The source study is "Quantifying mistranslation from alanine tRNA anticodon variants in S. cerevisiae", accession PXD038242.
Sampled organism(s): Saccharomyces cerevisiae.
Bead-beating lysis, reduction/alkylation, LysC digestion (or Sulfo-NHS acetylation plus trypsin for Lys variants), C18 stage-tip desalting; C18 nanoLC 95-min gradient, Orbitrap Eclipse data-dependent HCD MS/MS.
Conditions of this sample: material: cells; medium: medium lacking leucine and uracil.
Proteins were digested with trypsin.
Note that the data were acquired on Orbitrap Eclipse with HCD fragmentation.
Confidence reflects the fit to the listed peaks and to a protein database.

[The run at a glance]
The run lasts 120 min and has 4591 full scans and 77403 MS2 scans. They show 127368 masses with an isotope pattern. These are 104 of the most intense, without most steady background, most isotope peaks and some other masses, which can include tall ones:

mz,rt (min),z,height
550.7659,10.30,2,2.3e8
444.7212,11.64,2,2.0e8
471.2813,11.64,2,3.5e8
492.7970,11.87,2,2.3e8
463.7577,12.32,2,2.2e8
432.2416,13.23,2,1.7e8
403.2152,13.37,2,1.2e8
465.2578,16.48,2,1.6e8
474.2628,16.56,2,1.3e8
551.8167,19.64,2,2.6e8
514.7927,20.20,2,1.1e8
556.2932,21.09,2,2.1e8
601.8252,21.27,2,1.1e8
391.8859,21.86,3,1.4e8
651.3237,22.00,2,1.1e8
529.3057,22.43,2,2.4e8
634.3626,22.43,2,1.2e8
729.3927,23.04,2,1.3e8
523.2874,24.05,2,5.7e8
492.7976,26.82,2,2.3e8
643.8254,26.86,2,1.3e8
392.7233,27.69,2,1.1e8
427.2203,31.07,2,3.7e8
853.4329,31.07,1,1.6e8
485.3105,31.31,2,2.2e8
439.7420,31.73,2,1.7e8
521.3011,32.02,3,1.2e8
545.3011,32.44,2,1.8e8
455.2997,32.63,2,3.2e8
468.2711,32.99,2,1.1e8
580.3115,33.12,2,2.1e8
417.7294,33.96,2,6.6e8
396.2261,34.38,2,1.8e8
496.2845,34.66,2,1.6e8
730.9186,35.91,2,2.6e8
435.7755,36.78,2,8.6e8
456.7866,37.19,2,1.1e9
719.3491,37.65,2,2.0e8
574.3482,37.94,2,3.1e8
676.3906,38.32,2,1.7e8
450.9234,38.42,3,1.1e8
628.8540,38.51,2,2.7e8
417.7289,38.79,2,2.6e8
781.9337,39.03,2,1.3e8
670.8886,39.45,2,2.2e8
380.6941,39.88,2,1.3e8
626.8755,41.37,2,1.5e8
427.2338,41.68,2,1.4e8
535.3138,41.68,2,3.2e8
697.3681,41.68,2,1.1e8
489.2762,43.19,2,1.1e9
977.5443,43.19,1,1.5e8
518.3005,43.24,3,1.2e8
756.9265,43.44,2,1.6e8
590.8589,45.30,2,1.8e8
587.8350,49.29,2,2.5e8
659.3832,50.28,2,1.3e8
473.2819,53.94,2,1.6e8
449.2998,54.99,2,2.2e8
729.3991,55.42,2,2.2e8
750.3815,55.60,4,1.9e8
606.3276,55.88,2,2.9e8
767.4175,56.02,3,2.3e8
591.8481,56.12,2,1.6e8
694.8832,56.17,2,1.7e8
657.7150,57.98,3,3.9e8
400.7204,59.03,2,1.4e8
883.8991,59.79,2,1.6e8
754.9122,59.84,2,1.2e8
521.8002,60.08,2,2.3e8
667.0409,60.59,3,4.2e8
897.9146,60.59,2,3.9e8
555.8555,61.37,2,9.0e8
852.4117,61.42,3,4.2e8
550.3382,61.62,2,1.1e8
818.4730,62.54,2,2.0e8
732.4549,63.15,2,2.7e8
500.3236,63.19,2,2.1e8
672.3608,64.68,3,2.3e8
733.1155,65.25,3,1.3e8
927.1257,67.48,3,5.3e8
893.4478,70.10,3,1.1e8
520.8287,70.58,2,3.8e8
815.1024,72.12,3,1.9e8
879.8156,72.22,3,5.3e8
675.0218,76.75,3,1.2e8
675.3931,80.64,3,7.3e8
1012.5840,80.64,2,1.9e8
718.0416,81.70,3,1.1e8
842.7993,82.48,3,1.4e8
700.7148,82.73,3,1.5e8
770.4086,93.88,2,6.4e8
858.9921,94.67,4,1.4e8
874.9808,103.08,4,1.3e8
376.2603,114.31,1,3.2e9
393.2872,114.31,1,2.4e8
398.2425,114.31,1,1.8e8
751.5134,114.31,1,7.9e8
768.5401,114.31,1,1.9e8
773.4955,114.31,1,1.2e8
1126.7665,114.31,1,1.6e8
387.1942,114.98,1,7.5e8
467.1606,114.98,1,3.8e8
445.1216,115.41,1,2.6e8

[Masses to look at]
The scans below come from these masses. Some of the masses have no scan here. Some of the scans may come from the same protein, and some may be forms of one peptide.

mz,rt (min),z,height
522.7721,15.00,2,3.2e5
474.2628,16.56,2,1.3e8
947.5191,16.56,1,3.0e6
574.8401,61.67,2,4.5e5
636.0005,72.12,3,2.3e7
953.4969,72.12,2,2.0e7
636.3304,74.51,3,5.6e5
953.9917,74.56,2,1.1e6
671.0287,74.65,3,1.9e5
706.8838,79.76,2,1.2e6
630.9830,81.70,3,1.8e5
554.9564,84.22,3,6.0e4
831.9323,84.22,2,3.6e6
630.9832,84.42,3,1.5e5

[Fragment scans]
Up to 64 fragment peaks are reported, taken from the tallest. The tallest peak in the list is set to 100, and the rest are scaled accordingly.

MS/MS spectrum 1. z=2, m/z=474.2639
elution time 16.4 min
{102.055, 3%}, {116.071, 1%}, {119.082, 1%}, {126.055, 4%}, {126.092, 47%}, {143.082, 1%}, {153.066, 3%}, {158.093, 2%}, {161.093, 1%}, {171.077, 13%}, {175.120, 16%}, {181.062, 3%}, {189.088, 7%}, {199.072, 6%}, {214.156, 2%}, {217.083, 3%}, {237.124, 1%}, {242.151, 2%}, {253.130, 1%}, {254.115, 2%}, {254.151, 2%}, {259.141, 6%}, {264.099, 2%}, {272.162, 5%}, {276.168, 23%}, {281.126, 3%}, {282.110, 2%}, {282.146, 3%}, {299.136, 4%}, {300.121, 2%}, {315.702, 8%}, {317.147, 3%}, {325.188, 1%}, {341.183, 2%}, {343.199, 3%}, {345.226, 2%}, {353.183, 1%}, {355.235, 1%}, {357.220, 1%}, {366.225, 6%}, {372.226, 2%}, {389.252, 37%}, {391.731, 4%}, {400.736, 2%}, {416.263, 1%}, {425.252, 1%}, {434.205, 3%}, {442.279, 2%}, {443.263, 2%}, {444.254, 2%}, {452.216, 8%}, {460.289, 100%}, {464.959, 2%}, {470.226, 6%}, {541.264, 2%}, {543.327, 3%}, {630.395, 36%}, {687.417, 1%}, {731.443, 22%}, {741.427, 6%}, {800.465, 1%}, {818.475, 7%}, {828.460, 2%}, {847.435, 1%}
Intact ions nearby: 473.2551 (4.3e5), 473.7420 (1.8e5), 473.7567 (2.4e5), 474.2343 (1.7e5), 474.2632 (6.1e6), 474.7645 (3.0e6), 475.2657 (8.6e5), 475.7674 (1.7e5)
Fragment ions: 175.120 = y1+, 276.168 = y2+, 389.252 = y3+, 460.289 = y4+, 630.395 = y5+, 315.702 = y5++, 731.443 = y6+, 366.225 = y6++, 818.475 = y7+, 217.083 = b2+, 158.093 = y1-NH3+, 259.141 = y2-NH3+, 372.226 = y3-NH3+, 442.279 = y4-H2O+, 443.263 = y4-NH3+, 357.220 = y6-H2O++, 800.465 = y7-H2O+, 400.736 = y7-H2O++, 199.072 = b2-H2O+, 300.121 = b3-H2O+, 470.226 = b4-H2O+, 541.264 = b5-H2O+, 102.055 = a1+, 189.088 = a2+, 214.156 = internal K[Acetyl]A-CO, 242.151 = internal K[Acetyl]A, 254.151 = internal TK[Acetyl]-H2O, 272.162 = internal TK[Acetyl], 325.188 = internal TK[Acetyl]A-H2O, 343.199 = internal TK[Acetyl]A, 355.235 = internal K[Acetyl]AL, 126.092 = K(ac)-NH3 immonium
Interpretation: ESTK[Acetyl]ALTR (high)
Source protein: Small ribosomal subunit protein eS12 (RPS12, P48589)

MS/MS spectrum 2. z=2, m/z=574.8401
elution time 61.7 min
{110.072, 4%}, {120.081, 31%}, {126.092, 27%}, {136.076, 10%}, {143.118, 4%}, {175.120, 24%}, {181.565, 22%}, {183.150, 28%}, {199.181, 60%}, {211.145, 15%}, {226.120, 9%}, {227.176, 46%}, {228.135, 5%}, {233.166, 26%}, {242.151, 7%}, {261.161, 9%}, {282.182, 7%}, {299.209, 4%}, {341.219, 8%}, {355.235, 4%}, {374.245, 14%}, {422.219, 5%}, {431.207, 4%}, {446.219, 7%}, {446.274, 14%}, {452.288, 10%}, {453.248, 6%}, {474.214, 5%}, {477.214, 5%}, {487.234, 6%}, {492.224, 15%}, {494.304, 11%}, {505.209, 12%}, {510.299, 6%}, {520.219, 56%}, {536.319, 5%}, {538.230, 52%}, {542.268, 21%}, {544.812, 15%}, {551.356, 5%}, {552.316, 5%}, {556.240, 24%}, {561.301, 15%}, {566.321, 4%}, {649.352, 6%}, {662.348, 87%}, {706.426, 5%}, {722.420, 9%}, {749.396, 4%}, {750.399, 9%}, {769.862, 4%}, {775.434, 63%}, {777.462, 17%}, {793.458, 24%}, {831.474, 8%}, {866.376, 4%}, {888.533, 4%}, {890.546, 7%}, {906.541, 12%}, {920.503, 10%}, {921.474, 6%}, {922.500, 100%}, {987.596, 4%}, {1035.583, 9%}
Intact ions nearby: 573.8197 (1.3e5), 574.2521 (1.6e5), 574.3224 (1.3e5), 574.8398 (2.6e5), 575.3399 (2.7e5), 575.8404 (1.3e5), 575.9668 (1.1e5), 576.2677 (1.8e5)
Fragment ions: 175.120 = y1+, 446.274 = y3+, 561.301 = y4+, 662.348 = y5+, 775.434 = y6+, 922.500 = y7+, 1035.583 = y8+, 227.176 = b2+, 374.245 = b3+, 199.181 = a2+, 566.321 = p-NH3++, 233.166 = internal LF-CO, 261.161 = internal LF, 120.081 = F immonium, 126.092 = K(ac)-NH3 immonium, 143.118 = K(ac) immonium
Interpretation: LLFITDK[Acetyl]TR (high)
Source protein: Large ribosomal subunit protein uL4m (YML6, P51998)

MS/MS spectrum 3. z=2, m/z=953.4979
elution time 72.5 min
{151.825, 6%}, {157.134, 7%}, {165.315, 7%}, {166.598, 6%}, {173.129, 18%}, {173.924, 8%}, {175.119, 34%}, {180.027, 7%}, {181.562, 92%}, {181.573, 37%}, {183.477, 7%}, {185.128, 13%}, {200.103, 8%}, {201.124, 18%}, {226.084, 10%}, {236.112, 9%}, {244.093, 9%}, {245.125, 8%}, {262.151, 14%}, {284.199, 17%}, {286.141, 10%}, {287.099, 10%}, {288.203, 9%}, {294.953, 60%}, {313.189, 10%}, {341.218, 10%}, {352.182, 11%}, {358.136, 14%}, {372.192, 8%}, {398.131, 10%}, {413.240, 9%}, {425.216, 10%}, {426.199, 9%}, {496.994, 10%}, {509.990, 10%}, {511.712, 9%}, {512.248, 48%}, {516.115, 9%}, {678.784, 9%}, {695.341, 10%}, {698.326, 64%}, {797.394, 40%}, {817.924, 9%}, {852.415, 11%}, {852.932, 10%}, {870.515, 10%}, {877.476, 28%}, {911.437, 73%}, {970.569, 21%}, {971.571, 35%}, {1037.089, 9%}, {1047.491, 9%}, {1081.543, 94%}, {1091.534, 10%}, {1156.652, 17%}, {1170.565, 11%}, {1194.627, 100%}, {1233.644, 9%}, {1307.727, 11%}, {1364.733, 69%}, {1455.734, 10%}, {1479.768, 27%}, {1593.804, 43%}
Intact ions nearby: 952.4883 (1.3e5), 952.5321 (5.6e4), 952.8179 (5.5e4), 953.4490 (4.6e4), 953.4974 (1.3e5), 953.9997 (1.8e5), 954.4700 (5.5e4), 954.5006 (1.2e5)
Fragment ions: 175.119 = y1+, 262.151 = y2+, 425.216 = y3+, 512.248 = y4+, 698.326 = y5+, 797.394 = y6+, 911.437 = y7+, 1081.543 = y8+, 1194.627 = y9+, 1364.733 = y11+, 1479.768 = y12+, 1593.804 = y13+, 185.128 = b2+, 313.189 = b3+, 245.125 = y2-NH3+, 695.341 = b7-NH3+, 157.134 = a2+, 200.103 = internal AQ, 284.199 = internal LK[Acetyl], 286.141 = internal DGL, 287.099 = internal NDG, 358.136 = internal QND
Interpretation: LAQNDGLLK[Acetyl]NVWSYSR (high)
Source protein: Small ribosomal subunit protein eS21A (RPS21A, P0C0V8) (or a close relative)

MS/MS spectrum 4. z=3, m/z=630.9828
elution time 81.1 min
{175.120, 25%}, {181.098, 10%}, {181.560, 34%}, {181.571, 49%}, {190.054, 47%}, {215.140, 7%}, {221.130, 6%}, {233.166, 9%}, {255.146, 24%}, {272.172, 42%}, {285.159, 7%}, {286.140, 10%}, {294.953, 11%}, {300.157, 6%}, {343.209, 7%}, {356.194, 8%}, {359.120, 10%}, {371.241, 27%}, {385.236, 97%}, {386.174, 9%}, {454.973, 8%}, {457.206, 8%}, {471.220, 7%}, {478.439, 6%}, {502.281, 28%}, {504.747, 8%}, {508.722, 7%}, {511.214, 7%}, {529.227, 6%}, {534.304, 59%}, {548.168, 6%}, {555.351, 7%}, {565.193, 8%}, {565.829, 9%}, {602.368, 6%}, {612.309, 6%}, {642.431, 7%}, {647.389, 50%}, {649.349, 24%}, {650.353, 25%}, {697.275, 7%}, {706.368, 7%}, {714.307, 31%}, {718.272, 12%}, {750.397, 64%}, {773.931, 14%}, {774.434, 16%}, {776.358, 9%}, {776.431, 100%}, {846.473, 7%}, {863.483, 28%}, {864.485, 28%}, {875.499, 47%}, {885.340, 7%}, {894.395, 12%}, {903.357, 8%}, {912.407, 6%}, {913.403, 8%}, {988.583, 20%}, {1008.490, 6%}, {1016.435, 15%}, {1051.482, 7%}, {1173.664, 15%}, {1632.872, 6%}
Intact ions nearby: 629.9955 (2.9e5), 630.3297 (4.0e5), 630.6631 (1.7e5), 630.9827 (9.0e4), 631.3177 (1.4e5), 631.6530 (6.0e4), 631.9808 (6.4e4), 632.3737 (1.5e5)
Fragment ions: 175.120 = y1+, 272.172 = y2+, 371.241 = y3+, 534.304 = y4+, 647.389 = y5+, 776.431 = y6+, 875.499 = y7+, 988.583 = y8+, 1173.664 = y10+, 190.054 = b1+, 548.168 = b4+, 718.272 = b5+, 903.357 = b7+, 1016.435 = b8+, 508.722 = b8++, 255.146 = y2-NH3+, 885.340 = b7-H2O+, 286.140 = internal DK[Acetyl], 356.194 = internal K[Acetyl]GQ, 359.120 = internal END, 457.206 = internal NDK[Acetyl]G, 471.220 = internal DK[Acetyl]GQ, 529.227 = internal ENDK[Acetyl]
Interpretation: [Acetyl]-M[Oxidation]ENDK[Acetyl]GQLVELYVPR (high)
Source protein: Small ribosomal subunit protein eS21A (RPS21A, P0C0V8) (or a close relative)

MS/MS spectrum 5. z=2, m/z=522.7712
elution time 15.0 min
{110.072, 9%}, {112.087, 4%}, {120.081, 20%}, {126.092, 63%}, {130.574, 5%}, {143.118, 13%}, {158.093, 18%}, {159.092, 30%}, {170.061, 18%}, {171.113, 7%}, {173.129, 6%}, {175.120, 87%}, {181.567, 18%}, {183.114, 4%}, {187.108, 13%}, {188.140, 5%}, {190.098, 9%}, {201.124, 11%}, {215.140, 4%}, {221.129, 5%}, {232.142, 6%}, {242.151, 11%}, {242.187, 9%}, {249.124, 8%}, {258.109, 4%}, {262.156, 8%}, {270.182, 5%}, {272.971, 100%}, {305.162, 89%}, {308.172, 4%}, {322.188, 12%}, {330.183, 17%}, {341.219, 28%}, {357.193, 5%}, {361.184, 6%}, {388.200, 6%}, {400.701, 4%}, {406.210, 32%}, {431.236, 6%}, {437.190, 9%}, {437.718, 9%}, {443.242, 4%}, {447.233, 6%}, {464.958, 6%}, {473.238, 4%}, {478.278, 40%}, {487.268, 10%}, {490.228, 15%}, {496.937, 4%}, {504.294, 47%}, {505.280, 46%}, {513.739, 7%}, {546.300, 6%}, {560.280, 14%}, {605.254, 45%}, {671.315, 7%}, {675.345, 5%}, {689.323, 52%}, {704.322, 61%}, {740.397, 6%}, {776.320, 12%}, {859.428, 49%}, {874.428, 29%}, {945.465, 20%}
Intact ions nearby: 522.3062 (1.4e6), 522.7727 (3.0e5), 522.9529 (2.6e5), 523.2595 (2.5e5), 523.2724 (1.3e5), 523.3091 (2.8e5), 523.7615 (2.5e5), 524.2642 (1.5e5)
Fragment ions: 175.120 = y1+, 232.142 = y2+, 361.184 = y3+, 490.228 = y4+, 605.254 = y5+, 704.322 = y6+, 874.428 = y7+, 437.718 = y7++, 945.465 = y8+, 473.238 = y8++, 171.113 = b2+, 341.219 = b3+, 158.093 = y1-NH3+, 143.118 = a2+, 112.087 = R-NH3 immonium, 126.092 = K(ac)-NH3 immonium
Interpretation: VAK[Acetyl]VDEEGR (high)
Source protein: Small ribosomal subunit protein eS21A (RPS21A, P0C0V8) (or a close relative)

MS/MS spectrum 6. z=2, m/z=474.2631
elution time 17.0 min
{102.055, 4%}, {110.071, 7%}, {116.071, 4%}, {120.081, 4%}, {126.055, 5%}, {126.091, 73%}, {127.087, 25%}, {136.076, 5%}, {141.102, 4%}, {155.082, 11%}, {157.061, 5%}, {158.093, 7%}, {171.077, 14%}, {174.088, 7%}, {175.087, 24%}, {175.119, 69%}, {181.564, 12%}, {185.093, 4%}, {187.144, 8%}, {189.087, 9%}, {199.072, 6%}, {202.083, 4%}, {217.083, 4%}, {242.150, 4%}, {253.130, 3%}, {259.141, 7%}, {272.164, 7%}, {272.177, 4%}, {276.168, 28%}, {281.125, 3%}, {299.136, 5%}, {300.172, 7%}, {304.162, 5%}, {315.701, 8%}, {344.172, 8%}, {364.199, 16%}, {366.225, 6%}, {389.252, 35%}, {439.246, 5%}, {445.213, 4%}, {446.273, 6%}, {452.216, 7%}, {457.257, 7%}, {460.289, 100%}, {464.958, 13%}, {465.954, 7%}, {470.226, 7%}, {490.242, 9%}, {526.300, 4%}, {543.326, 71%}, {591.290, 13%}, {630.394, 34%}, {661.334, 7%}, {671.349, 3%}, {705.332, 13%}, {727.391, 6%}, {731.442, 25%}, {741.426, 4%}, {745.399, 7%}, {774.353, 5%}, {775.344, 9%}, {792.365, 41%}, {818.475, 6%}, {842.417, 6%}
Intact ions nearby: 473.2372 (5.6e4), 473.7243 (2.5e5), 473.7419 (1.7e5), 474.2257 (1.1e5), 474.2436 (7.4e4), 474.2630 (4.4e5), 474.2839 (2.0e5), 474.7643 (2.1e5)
Same precursor as scan 1. Shared peaks include that scan's y2+, y3+, y4+, y5+, y5++, y6+, y6++ and y7+.
Fragment ions: 175.119 = y1+, 276.168 = y2+, 389.252 = y3+, 460.289 = y4+, 630.394 = y5+, 315.701 = y5++, 731.442 = y6+, 366.225 = y6++, 818.475 = y7+, 217.083 = b2+, 158.093 = y1-NH3+, 259.141 = y2-NH3+, 199.072 = b2-H2O+, 470.226 = b4-H2O+, 102.055 = a1+, 189.087 = a2+, 242.150 = internal K[Acetyl]A, 126.091 = K(ac)-NH3 immonium
Interpretation: ESTK[Acetyl]ALTR (high)
Source protein: Small ribosomal subunit protein eS12 (RPS12, P48589)
Looks chimeric with: GPSNTWER, charge 2, m/z 473.72; its peaks: 155.082 = b2+, 304.162 = y2+, 490.242 = y3+, 591.290 = y4+, 705.332 = y5+, 792.365 = y6+

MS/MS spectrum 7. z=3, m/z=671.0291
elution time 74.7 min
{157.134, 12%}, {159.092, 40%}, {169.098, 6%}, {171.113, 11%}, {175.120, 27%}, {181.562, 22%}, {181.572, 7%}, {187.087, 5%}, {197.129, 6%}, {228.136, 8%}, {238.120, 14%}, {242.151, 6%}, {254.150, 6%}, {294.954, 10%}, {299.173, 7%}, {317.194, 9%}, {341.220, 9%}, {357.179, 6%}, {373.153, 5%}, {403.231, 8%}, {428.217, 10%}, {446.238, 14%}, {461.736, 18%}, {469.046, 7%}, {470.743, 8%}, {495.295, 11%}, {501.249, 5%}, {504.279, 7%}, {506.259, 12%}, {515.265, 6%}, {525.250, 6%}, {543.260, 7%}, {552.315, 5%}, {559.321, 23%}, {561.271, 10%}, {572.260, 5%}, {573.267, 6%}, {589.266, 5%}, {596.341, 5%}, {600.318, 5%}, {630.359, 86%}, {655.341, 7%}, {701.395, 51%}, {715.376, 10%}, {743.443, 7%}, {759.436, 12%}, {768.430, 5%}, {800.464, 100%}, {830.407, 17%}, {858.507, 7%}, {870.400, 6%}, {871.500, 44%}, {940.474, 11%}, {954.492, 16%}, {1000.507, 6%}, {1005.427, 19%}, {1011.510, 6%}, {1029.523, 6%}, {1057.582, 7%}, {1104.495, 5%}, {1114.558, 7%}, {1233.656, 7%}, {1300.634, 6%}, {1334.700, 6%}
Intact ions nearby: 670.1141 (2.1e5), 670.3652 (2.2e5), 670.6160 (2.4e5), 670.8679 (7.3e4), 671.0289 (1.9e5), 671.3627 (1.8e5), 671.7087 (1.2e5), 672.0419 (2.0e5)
Fragment ions: 175.120 = y1+, 403.231 = y3+, 630.359 = y5+, 743.443 = y6+, 800.464 = y7+, 871.500 = y8+, 1057.582 = y9+, 171.113 = b2+, 357.179 = b4+, 655.341 = b6+, 768.430 = b7+, 954.492 = b9+, 228.136 = internal GK[Acetyl], 242.151 = internal AK[Acetyl], 299.173 = internal K[Acetyl]Q, 341.220 = internal LGK[Acetyl], 373.153 = internal GEW, 428.217 = internal ADAK[Acetyl], 159.092 = W immonium
Interpretation: VADAK[Acetyl]QLGEWAGLGK[Acetyl]IDR (fairly high)
Source protein: Small ribosomal subunit protein eS12 (RPS12, P48589)

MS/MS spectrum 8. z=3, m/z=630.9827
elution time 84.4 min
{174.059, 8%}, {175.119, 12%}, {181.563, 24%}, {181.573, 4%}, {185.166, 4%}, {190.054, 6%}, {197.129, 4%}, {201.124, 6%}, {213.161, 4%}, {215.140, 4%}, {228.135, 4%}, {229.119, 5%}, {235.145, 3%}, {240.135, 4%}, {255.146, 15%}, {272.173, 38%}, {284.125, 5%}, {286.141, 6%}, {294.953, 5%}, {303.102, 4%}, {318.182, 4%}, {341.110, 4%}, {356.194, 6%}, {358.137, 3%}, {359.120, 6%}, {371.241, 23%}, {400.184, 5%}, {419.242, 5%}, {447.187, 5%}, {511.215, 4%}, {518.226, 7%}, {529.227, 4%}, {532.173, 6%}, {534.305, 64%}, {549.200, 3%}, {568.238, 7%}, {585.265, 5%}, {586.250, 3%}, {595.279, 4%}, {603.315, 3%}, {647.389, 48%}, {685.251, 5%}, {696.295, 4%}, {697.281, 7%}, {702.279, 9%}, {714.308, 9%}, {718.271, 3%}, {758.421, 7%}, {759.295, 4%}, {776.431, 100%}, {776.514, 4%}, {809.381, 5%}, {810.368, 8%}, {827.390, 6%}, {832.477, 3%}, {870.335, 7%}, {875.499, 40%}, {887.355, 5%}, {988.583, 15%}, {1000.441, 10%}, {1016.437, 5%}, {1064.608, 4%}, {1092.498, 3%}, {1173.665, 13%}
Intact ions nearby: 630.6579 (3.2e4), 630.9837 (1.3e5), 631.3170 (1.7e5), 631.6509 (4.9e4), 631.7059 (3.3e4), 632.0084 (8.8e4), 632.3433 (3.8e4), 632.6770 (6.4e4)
Same precursor as scan 4, but 3 min later. Shared peaks include scan 4's y2+, y3+, y4+, y5+, y6+, y7+, y8+ and y10+.
Fragment ions: 175.119 = y1+, 272.173 = y2+, 371.241 = y3+, 534.305 = y4+, 647.389 = y5+, 776.431 = y6+, 875.499 = y7+, 988.583 = y8+, 1173.665 = y10+, 190.054 = b1+, 718.271 = b5+, 1016.437 = b8+, 255.146 = y2-NH3+, 758.421 = y6-H2O+, 185.166 = internal LV-CO, 197.129 = internal VP, 201.124 = internal VE-CO, 213.161 = internal LV, 228.135 = internal K[Acetyl]G, 229.119 = internal VE, 286.141 = internal DK[Acetyl], 341.110 = internal END-H2O, 356.194 = internal K[Acetyl]GQ, 359.120 = internal END, 400.184 = internal NDK[Acetyl], 529.227 = internal ENDK[Acetyl]
Interpretation: [Acetyl]-M[Oxidation]ENDK[Acetyl]GQLVELYVPR (high)
Source protein: Small ribosomal subunit protein eS21A (RPS21A, P0C0V8) (or a close relative)

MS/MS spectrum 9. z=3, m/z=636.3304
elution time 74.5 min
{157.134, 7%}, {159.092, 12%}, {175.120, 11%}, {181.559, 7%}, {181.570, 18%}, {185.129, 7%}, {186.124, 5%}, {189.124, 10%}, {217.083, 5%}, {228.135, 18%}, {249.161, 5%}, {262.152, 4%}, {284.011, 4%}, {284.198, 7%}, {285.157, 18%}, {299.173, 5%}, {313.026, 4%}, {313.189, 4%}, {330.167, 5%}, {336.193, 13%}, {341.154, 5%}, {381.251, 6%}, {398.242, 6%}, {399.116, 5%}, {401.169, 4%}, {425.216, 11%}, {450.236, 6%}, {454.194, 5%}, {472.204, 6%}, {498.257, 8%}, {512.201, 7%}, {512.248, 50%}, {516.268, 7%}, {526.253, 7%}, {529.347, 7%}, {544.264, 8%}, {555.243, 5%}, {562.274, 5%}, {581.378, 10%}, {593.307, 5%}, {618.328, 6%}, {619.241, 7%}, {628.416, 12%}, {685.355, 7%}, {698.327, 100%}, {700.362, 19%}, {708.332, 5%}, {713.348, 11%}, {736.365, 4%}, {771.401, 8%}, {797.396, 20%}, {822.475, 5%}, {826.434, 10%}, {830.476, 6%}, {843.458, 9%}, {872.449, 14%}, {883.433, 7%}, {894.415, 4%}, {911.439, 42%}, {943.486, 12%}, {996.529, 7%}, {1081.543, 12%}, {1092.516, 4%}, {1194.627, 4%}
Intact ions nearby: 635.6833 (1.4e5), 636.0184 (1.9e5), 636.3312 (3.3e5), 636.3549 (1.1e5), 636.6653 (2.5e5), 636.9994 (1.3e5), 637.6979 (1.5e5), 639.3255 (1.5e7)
Relative to scan 3, the neutral mass is about 0.99 Da heavier. The peaks in common include that scan's b3+, y1+, y2+, y3+, y4+, y5+, y6+ and y7+.
Fragment ions: 175.120 = y1+, 262.152 = y2+, 425.216 = y3+, 512.248 = y4+, 698.327 = y5+, 797.396 = y6+, 911.439 = y7+, 185.129 = b2+, 313.189 = b3+, 341.154 = y5-NH3++, 894.415 = y7-NH3+, 157.134 = a2+, 284.198 = internal GLL, 159.092 = W immonium
Interpretation: LAQNDGLLK[Carbamyl]NVWSYSR (fairly high)
Source protein: Small ribosomal subunit protein eS21A (RPS21A, P0C0V8) (or a close relative)

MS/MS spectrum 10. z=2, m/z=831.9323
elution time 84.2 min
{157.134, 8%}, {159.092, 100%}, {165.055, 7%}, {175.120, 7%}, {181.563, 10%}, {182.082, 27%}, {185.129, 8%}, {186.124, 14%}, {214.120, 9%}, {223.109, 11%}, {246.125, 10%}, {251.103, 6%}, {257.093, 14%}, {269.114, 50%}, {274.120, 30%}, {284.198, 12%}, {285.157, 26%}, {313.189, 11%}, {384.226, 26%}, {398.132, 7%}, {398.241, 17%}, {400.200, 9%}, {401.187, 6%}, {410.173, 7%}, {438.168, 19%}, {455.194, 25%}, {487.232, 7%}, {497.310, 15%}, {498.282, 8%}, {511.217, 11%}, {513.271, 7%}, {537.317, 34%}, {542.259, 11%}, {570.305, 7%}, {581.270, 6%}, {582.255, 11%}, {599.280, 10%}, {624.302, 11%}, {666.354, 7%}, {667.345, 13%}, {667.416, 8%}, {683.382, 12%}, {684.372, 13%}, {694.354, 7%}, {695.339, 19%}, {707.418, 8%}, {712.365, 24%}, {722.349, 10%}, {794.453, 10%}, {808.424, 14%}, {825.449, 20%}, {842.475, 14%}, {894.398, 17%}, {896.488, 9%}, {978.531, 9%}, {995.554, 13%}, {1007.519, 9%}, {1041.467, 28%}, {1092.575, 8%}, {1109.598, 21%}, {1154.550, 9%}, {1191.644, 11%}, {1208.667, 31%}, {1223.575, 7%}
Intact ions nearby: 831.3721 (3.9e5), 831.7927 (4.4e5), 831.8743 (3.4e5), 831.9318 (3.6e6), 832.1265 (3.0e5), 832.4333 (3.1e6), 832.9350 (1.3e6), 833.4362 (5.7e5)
Against scan 3, the neutral mass is about 243.13 Da lighter. Recurring here: that scan's b2+ and b3+. Shifted by that mass: that scan's y3+ to 182.082 (y1+ here), y4+ to 269.114 (y2+ here), y5+ to 455.194 (y3+ here).
Fragment ions: 182.082 = y1+, 269.114 = y2+, 455.194 = y3+, 185.129 = b2+, 313.189 = b3+, 542.259 = b5+, 599.280 = b6+, 712.365 = b7+, 825.449 = b8+, 995.554 = b9+, 498.282 = b9++, 1109.598 = b10+, 1208.667 = b11+, 251.103 = y2-H2O+, 581.270 = b6-H2O+, 582.255 = b6-NH3+, 694.354 = b7-H2O+, 695.339 = b7-NH3+, 808.424 = b8-NH3+, 978.531 = b9-NH3+, 1092.575 = b10-NH3+, 1191.644 = b11-NH3+, 157.134 = a2+, 684.372 = a7+, 186.124 = internal NV-CO, 214.120 = internal NV, 246.125 = internal WS-CO, 274.120 = internal WS, 284.198 = internal LK[Acetyl], 285.157 = internal K[Acetyl]N, 384.226 = internal K[Acetyl]NV, 398.241 = internal LK[Acetyl]N, 400.200 = internal NVW, 487.232 = internal NVWS, 497.310 = internal LK[Acetyl]NV, 570.305 = internal K[Acetyl]NVW, 159.092 = W immonium
Interpretation: LAQNDGLLK[Acetyl]NVWSY (high)
Source protein: Small ribosomal subunit protein eS21A (RPS21A, P0C0V8) (or a close relative)

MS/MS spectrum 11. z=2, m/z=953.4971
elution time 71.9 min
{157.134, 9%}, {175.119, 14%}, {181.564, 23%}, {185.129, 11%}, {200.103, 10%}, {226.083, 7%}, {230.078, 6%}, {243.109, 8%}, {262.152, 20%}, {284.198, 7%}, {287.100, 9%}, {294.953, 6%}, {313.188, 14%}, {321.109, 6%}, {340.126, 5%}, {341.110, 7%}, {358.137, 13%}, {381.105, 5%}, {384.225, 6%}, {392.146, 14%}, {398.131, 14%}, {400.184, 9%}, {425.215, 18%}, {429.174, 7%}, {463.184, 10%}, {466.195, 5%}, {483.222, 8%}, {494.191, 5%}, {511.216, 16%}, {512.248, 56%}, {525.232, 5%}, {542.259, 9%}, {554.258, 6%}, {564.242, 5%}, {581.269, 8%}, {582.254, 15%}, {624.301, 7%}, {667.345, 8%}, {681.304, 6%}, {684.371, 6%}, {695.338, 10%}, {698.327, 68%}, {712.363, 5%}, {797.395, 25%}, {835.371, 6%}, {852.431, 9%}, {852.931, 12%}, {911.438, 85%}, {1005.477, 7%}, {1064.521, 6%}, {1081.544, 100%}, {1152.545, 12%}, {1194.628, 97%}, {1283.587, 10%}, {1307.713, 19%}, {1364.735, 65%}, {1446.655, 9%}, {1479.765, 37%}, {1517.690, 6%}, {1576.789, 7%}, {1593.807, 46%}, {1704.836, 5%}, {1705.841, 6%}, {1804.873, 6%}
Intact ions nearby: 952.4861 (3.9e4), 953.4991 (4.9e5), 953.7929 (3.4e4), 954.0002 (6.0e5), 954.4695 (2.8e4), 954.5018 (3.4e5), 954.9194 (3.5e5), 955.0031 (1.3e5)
The same precursor as scan 3. The peaks in common include that scan's y5+, y6+, y7+, y8+, y9+, y11+, y12+ and y13+.
Fragment ions: 175.119 = y1+, 262.152 = y2+, 425.215 = y3+, 512.248 = y4+, 698.327 = y5+, 797.395 = y6+, 911.438 = y7+, 1081.544 = y8+, 1194.628 = y9+, 1307.713 = y10+, 1364.735 = y11+, 1479.765 = y12+, 1593.807 = y13+, 185.129 = b2+, 313.188 = b3+, 542.259 = b5+, 712.363 = b7+, 681.304 = y5-NH3+, 1064.521 = y8-NH3+, 1576.789 = y13-NH3+, 1704.836 = y14-NH3+, 852.431 = y14-H2O++, 852.931 = y14-NH3++, 525.232 = b5-NH3+, 581.269 = b6-H2O+, 582.254 = b6-NH3+, 695.338 = b7-NH3+, 157.134 = a2+, 684.371 = a7+, 200.103 = internal AQ, 230.078 = internal ND, 243.109 = internal QN, 284.198 = internal LK[Acetyl], 287.100 = internal NDG, 358.137 = internal QND, 384.225 = internal K[Acetyl]NV, 400.184 = internal NDGL, 429.174 = internal AQND, 1705.841 = y14-NH3+ iso1
Interpretation: LAQNDGLLK[Acetyl]NVWSYSR (high)
Source protein: Small ribosomal subunit protein eS21A (RPS21A, P0C0V8) (or a close relative)

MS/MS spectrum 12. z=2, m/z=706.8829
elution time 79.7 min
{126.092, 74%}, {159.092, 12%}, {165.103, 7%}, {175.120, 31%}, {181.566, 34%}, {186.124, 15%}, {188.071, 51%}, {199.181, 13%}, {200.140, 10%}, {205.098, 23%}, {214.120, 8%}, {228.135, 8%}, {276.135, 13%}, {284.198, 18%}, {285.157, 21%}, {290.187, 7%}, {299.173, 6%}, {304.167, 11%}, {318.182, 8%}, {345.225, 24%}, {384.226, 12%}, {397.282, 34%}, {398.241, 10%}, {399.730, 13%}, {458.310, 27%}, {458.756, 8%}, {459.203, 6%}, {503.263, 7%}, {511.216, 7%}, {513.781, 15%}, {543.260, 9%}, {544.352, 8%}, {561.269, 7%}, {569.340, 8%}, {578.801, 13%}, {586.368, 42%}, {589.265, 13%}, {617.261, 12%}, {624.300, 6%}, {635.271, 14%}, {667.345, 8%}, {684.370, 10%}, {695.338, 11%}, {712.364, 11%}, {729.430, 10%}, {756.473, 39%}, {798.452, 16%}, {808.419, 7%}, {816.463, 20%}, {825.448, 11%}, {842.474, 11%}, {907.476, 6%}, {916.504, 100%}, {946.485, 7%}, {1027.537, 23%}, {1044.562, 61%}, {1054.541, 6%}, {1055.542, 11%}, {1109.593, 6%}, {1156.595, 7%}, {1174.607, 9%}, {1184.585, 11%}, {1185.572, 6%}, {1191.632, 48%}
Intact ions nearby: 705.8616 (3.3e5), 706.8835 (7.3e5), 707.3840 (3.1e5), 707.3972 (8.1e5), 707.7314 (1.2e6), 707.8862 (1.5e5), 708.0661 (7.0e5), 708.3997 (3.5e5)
Relative to scan 10, this peptide measures about 250.10 Da lighter. Shared peaks include scan 10's b7+, b8+ and b10+. Moved by the same mass: scan 10's y3+ to 205.098 (y1+ here).
Fragment ions: 205.098 = y1+, 304.167 = y2+, 712.364 = b7+, 825.448 = b8+, 1109.593 = b10+, 684.370 = y5-NH3+, 695.338 = b7-NH3+, 808.419 = b8-NH3+, 1191.632 = b11-NH3+, 126.092 = K(ac)-NH3 immonium, 159.092 = W immonium
Interpretation: LAQNDGLLK[Acetyl]NVW (medium)
Source protein: Small ribosomal subunit protein eS21A (RPS21A, P0C0V8) (or a close relative), if the peptide is right

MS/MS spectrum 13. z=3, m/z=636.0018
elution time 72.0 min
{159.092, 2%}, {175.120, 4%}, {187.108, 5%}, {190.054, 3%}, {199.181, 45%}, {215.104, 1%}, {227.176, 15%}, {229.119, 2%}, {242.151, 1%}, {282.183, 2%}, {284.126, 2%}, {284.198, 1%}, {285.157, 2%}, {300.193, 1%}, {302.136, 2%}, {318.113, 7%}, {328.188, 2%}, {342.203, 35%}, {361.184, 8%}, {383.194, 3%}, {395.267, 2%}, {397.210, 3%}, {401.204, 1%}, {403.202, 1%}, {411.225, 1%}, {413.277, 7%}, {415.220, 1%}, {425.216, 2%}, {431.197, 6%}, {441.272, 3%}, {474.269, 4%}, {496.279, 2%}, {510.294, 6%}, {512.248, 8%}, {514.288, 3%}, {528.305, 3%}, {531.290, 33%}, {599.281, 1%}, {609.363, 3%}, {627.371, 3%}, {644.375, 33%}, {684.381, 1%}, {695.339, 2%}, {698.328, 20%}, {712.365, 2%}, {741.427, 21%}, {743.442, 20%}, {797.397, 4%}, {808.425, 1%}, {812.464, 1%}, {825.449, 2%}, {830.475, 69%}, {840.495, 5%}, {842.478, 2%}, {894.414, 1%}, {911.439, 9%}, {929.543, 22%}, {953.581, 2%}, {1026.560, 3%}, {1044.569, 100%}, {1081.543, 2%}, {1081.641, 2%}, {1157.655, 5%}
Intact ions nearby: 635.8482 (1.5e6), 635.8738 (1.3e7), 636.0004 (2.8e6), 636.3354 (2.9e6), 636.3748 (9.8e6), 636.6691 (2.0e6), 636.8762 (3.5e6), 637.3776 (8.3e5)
The same neutral mass as scan 3, in a different charge state. Shared peaks include scan 3's y1+, y3+, y4+, y5+, y6+, y7+ and y8+.
Fragment ions: 175.120 = y1+, 425.216 = y3+, 512.248 = y4+, 698.328 = y5+, 797.397 = y6+, 911.439 = y7+, 1081.543 = y8+, 599.281 = b6+, 712.365 = b7+, 825.449 = b8+, 894.414 = y7-NH3+, 695.339 = b7-NH3+, 808.425 = b8-NH3+, 159.092 = W immonium
Interpretation: LAQNDGLLK[Acetyl]NVWSYSR (fairly high)
Source protein: Small ribosomal subunit protein eS21A (RPS21A, P0C0V8) (or a close relative)

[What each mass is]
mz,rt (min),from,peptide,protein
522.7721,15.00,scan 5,VAK[Acetyl]VDEEGR,RPS21A (or a close relative)
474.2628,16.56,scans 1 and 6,ESTK[Acetyl]ALTR,RPS12
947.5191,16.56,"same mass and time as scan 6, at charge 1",ESTK[Acetyl]ALTR,RPS12
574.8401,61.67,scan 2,LLFITDK[Acetyl]TR,YML6
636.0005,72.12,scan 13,LAQNDGLLK[Acetyl]NVWSYSR,RPS21A (or a close relative)
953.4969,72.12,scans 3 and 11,LAQNDGLLK[Acetyl]NVWSYSR,RPS21A (or a close relative)
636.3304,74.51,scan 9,LAQNDGLLK[Carbamyl]NVWSYSR,RPS21A (or a close relative)
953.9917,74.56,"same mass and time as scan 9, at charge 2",LAQNDGLLK[Carbamyl]NVWSYSR,RPS21A (or a close relative)
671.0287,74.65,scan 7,VADAK[Acetyl]QLGEWAGLGK[Acetyl]IDR,RPS12
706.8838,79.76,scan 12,LAQNDGLLK[Acetyl]NVW (uncertain),"RPS21A (or a close relative), if the peptide is right"
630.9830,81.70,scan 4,[Acetyl]-M[Oxidation]ENDK[Acetyl]GQLVELYVPR,RPS21A (or a close relative)
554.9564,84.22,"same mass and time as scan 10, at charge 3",LAQNDGLLK[Acetyl]NVWSY,RPS21A (or a close relative)
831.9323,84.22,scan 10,LAQNDGLLK[Acetyl]NVWSY,RPS21A (or a close relative)
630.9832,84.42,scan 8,[Acetyl]-M[Oxidation]ENDK[Acetyl]GQLVELYVPR,RPS21A (or a close relative)

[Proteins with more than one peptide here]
- Scans 1, 6 and 7: 2 peptides of Small ribosomal subunit protein eS12 (RPS12, P48589). These scans cover residues 47-54 and 91-108 of its 143 residues.
- Scans 3, 4, 5, 8, 9, 10, 11 and 13: 4 peptides of Small ribosomal subunit protein eS21A (RPS21A, P0C0V8). These scans cover residues 1-15, 36-44 and 72-87 of its 87 residues. Each could also come from a close relative. Scan 12 may belong here too.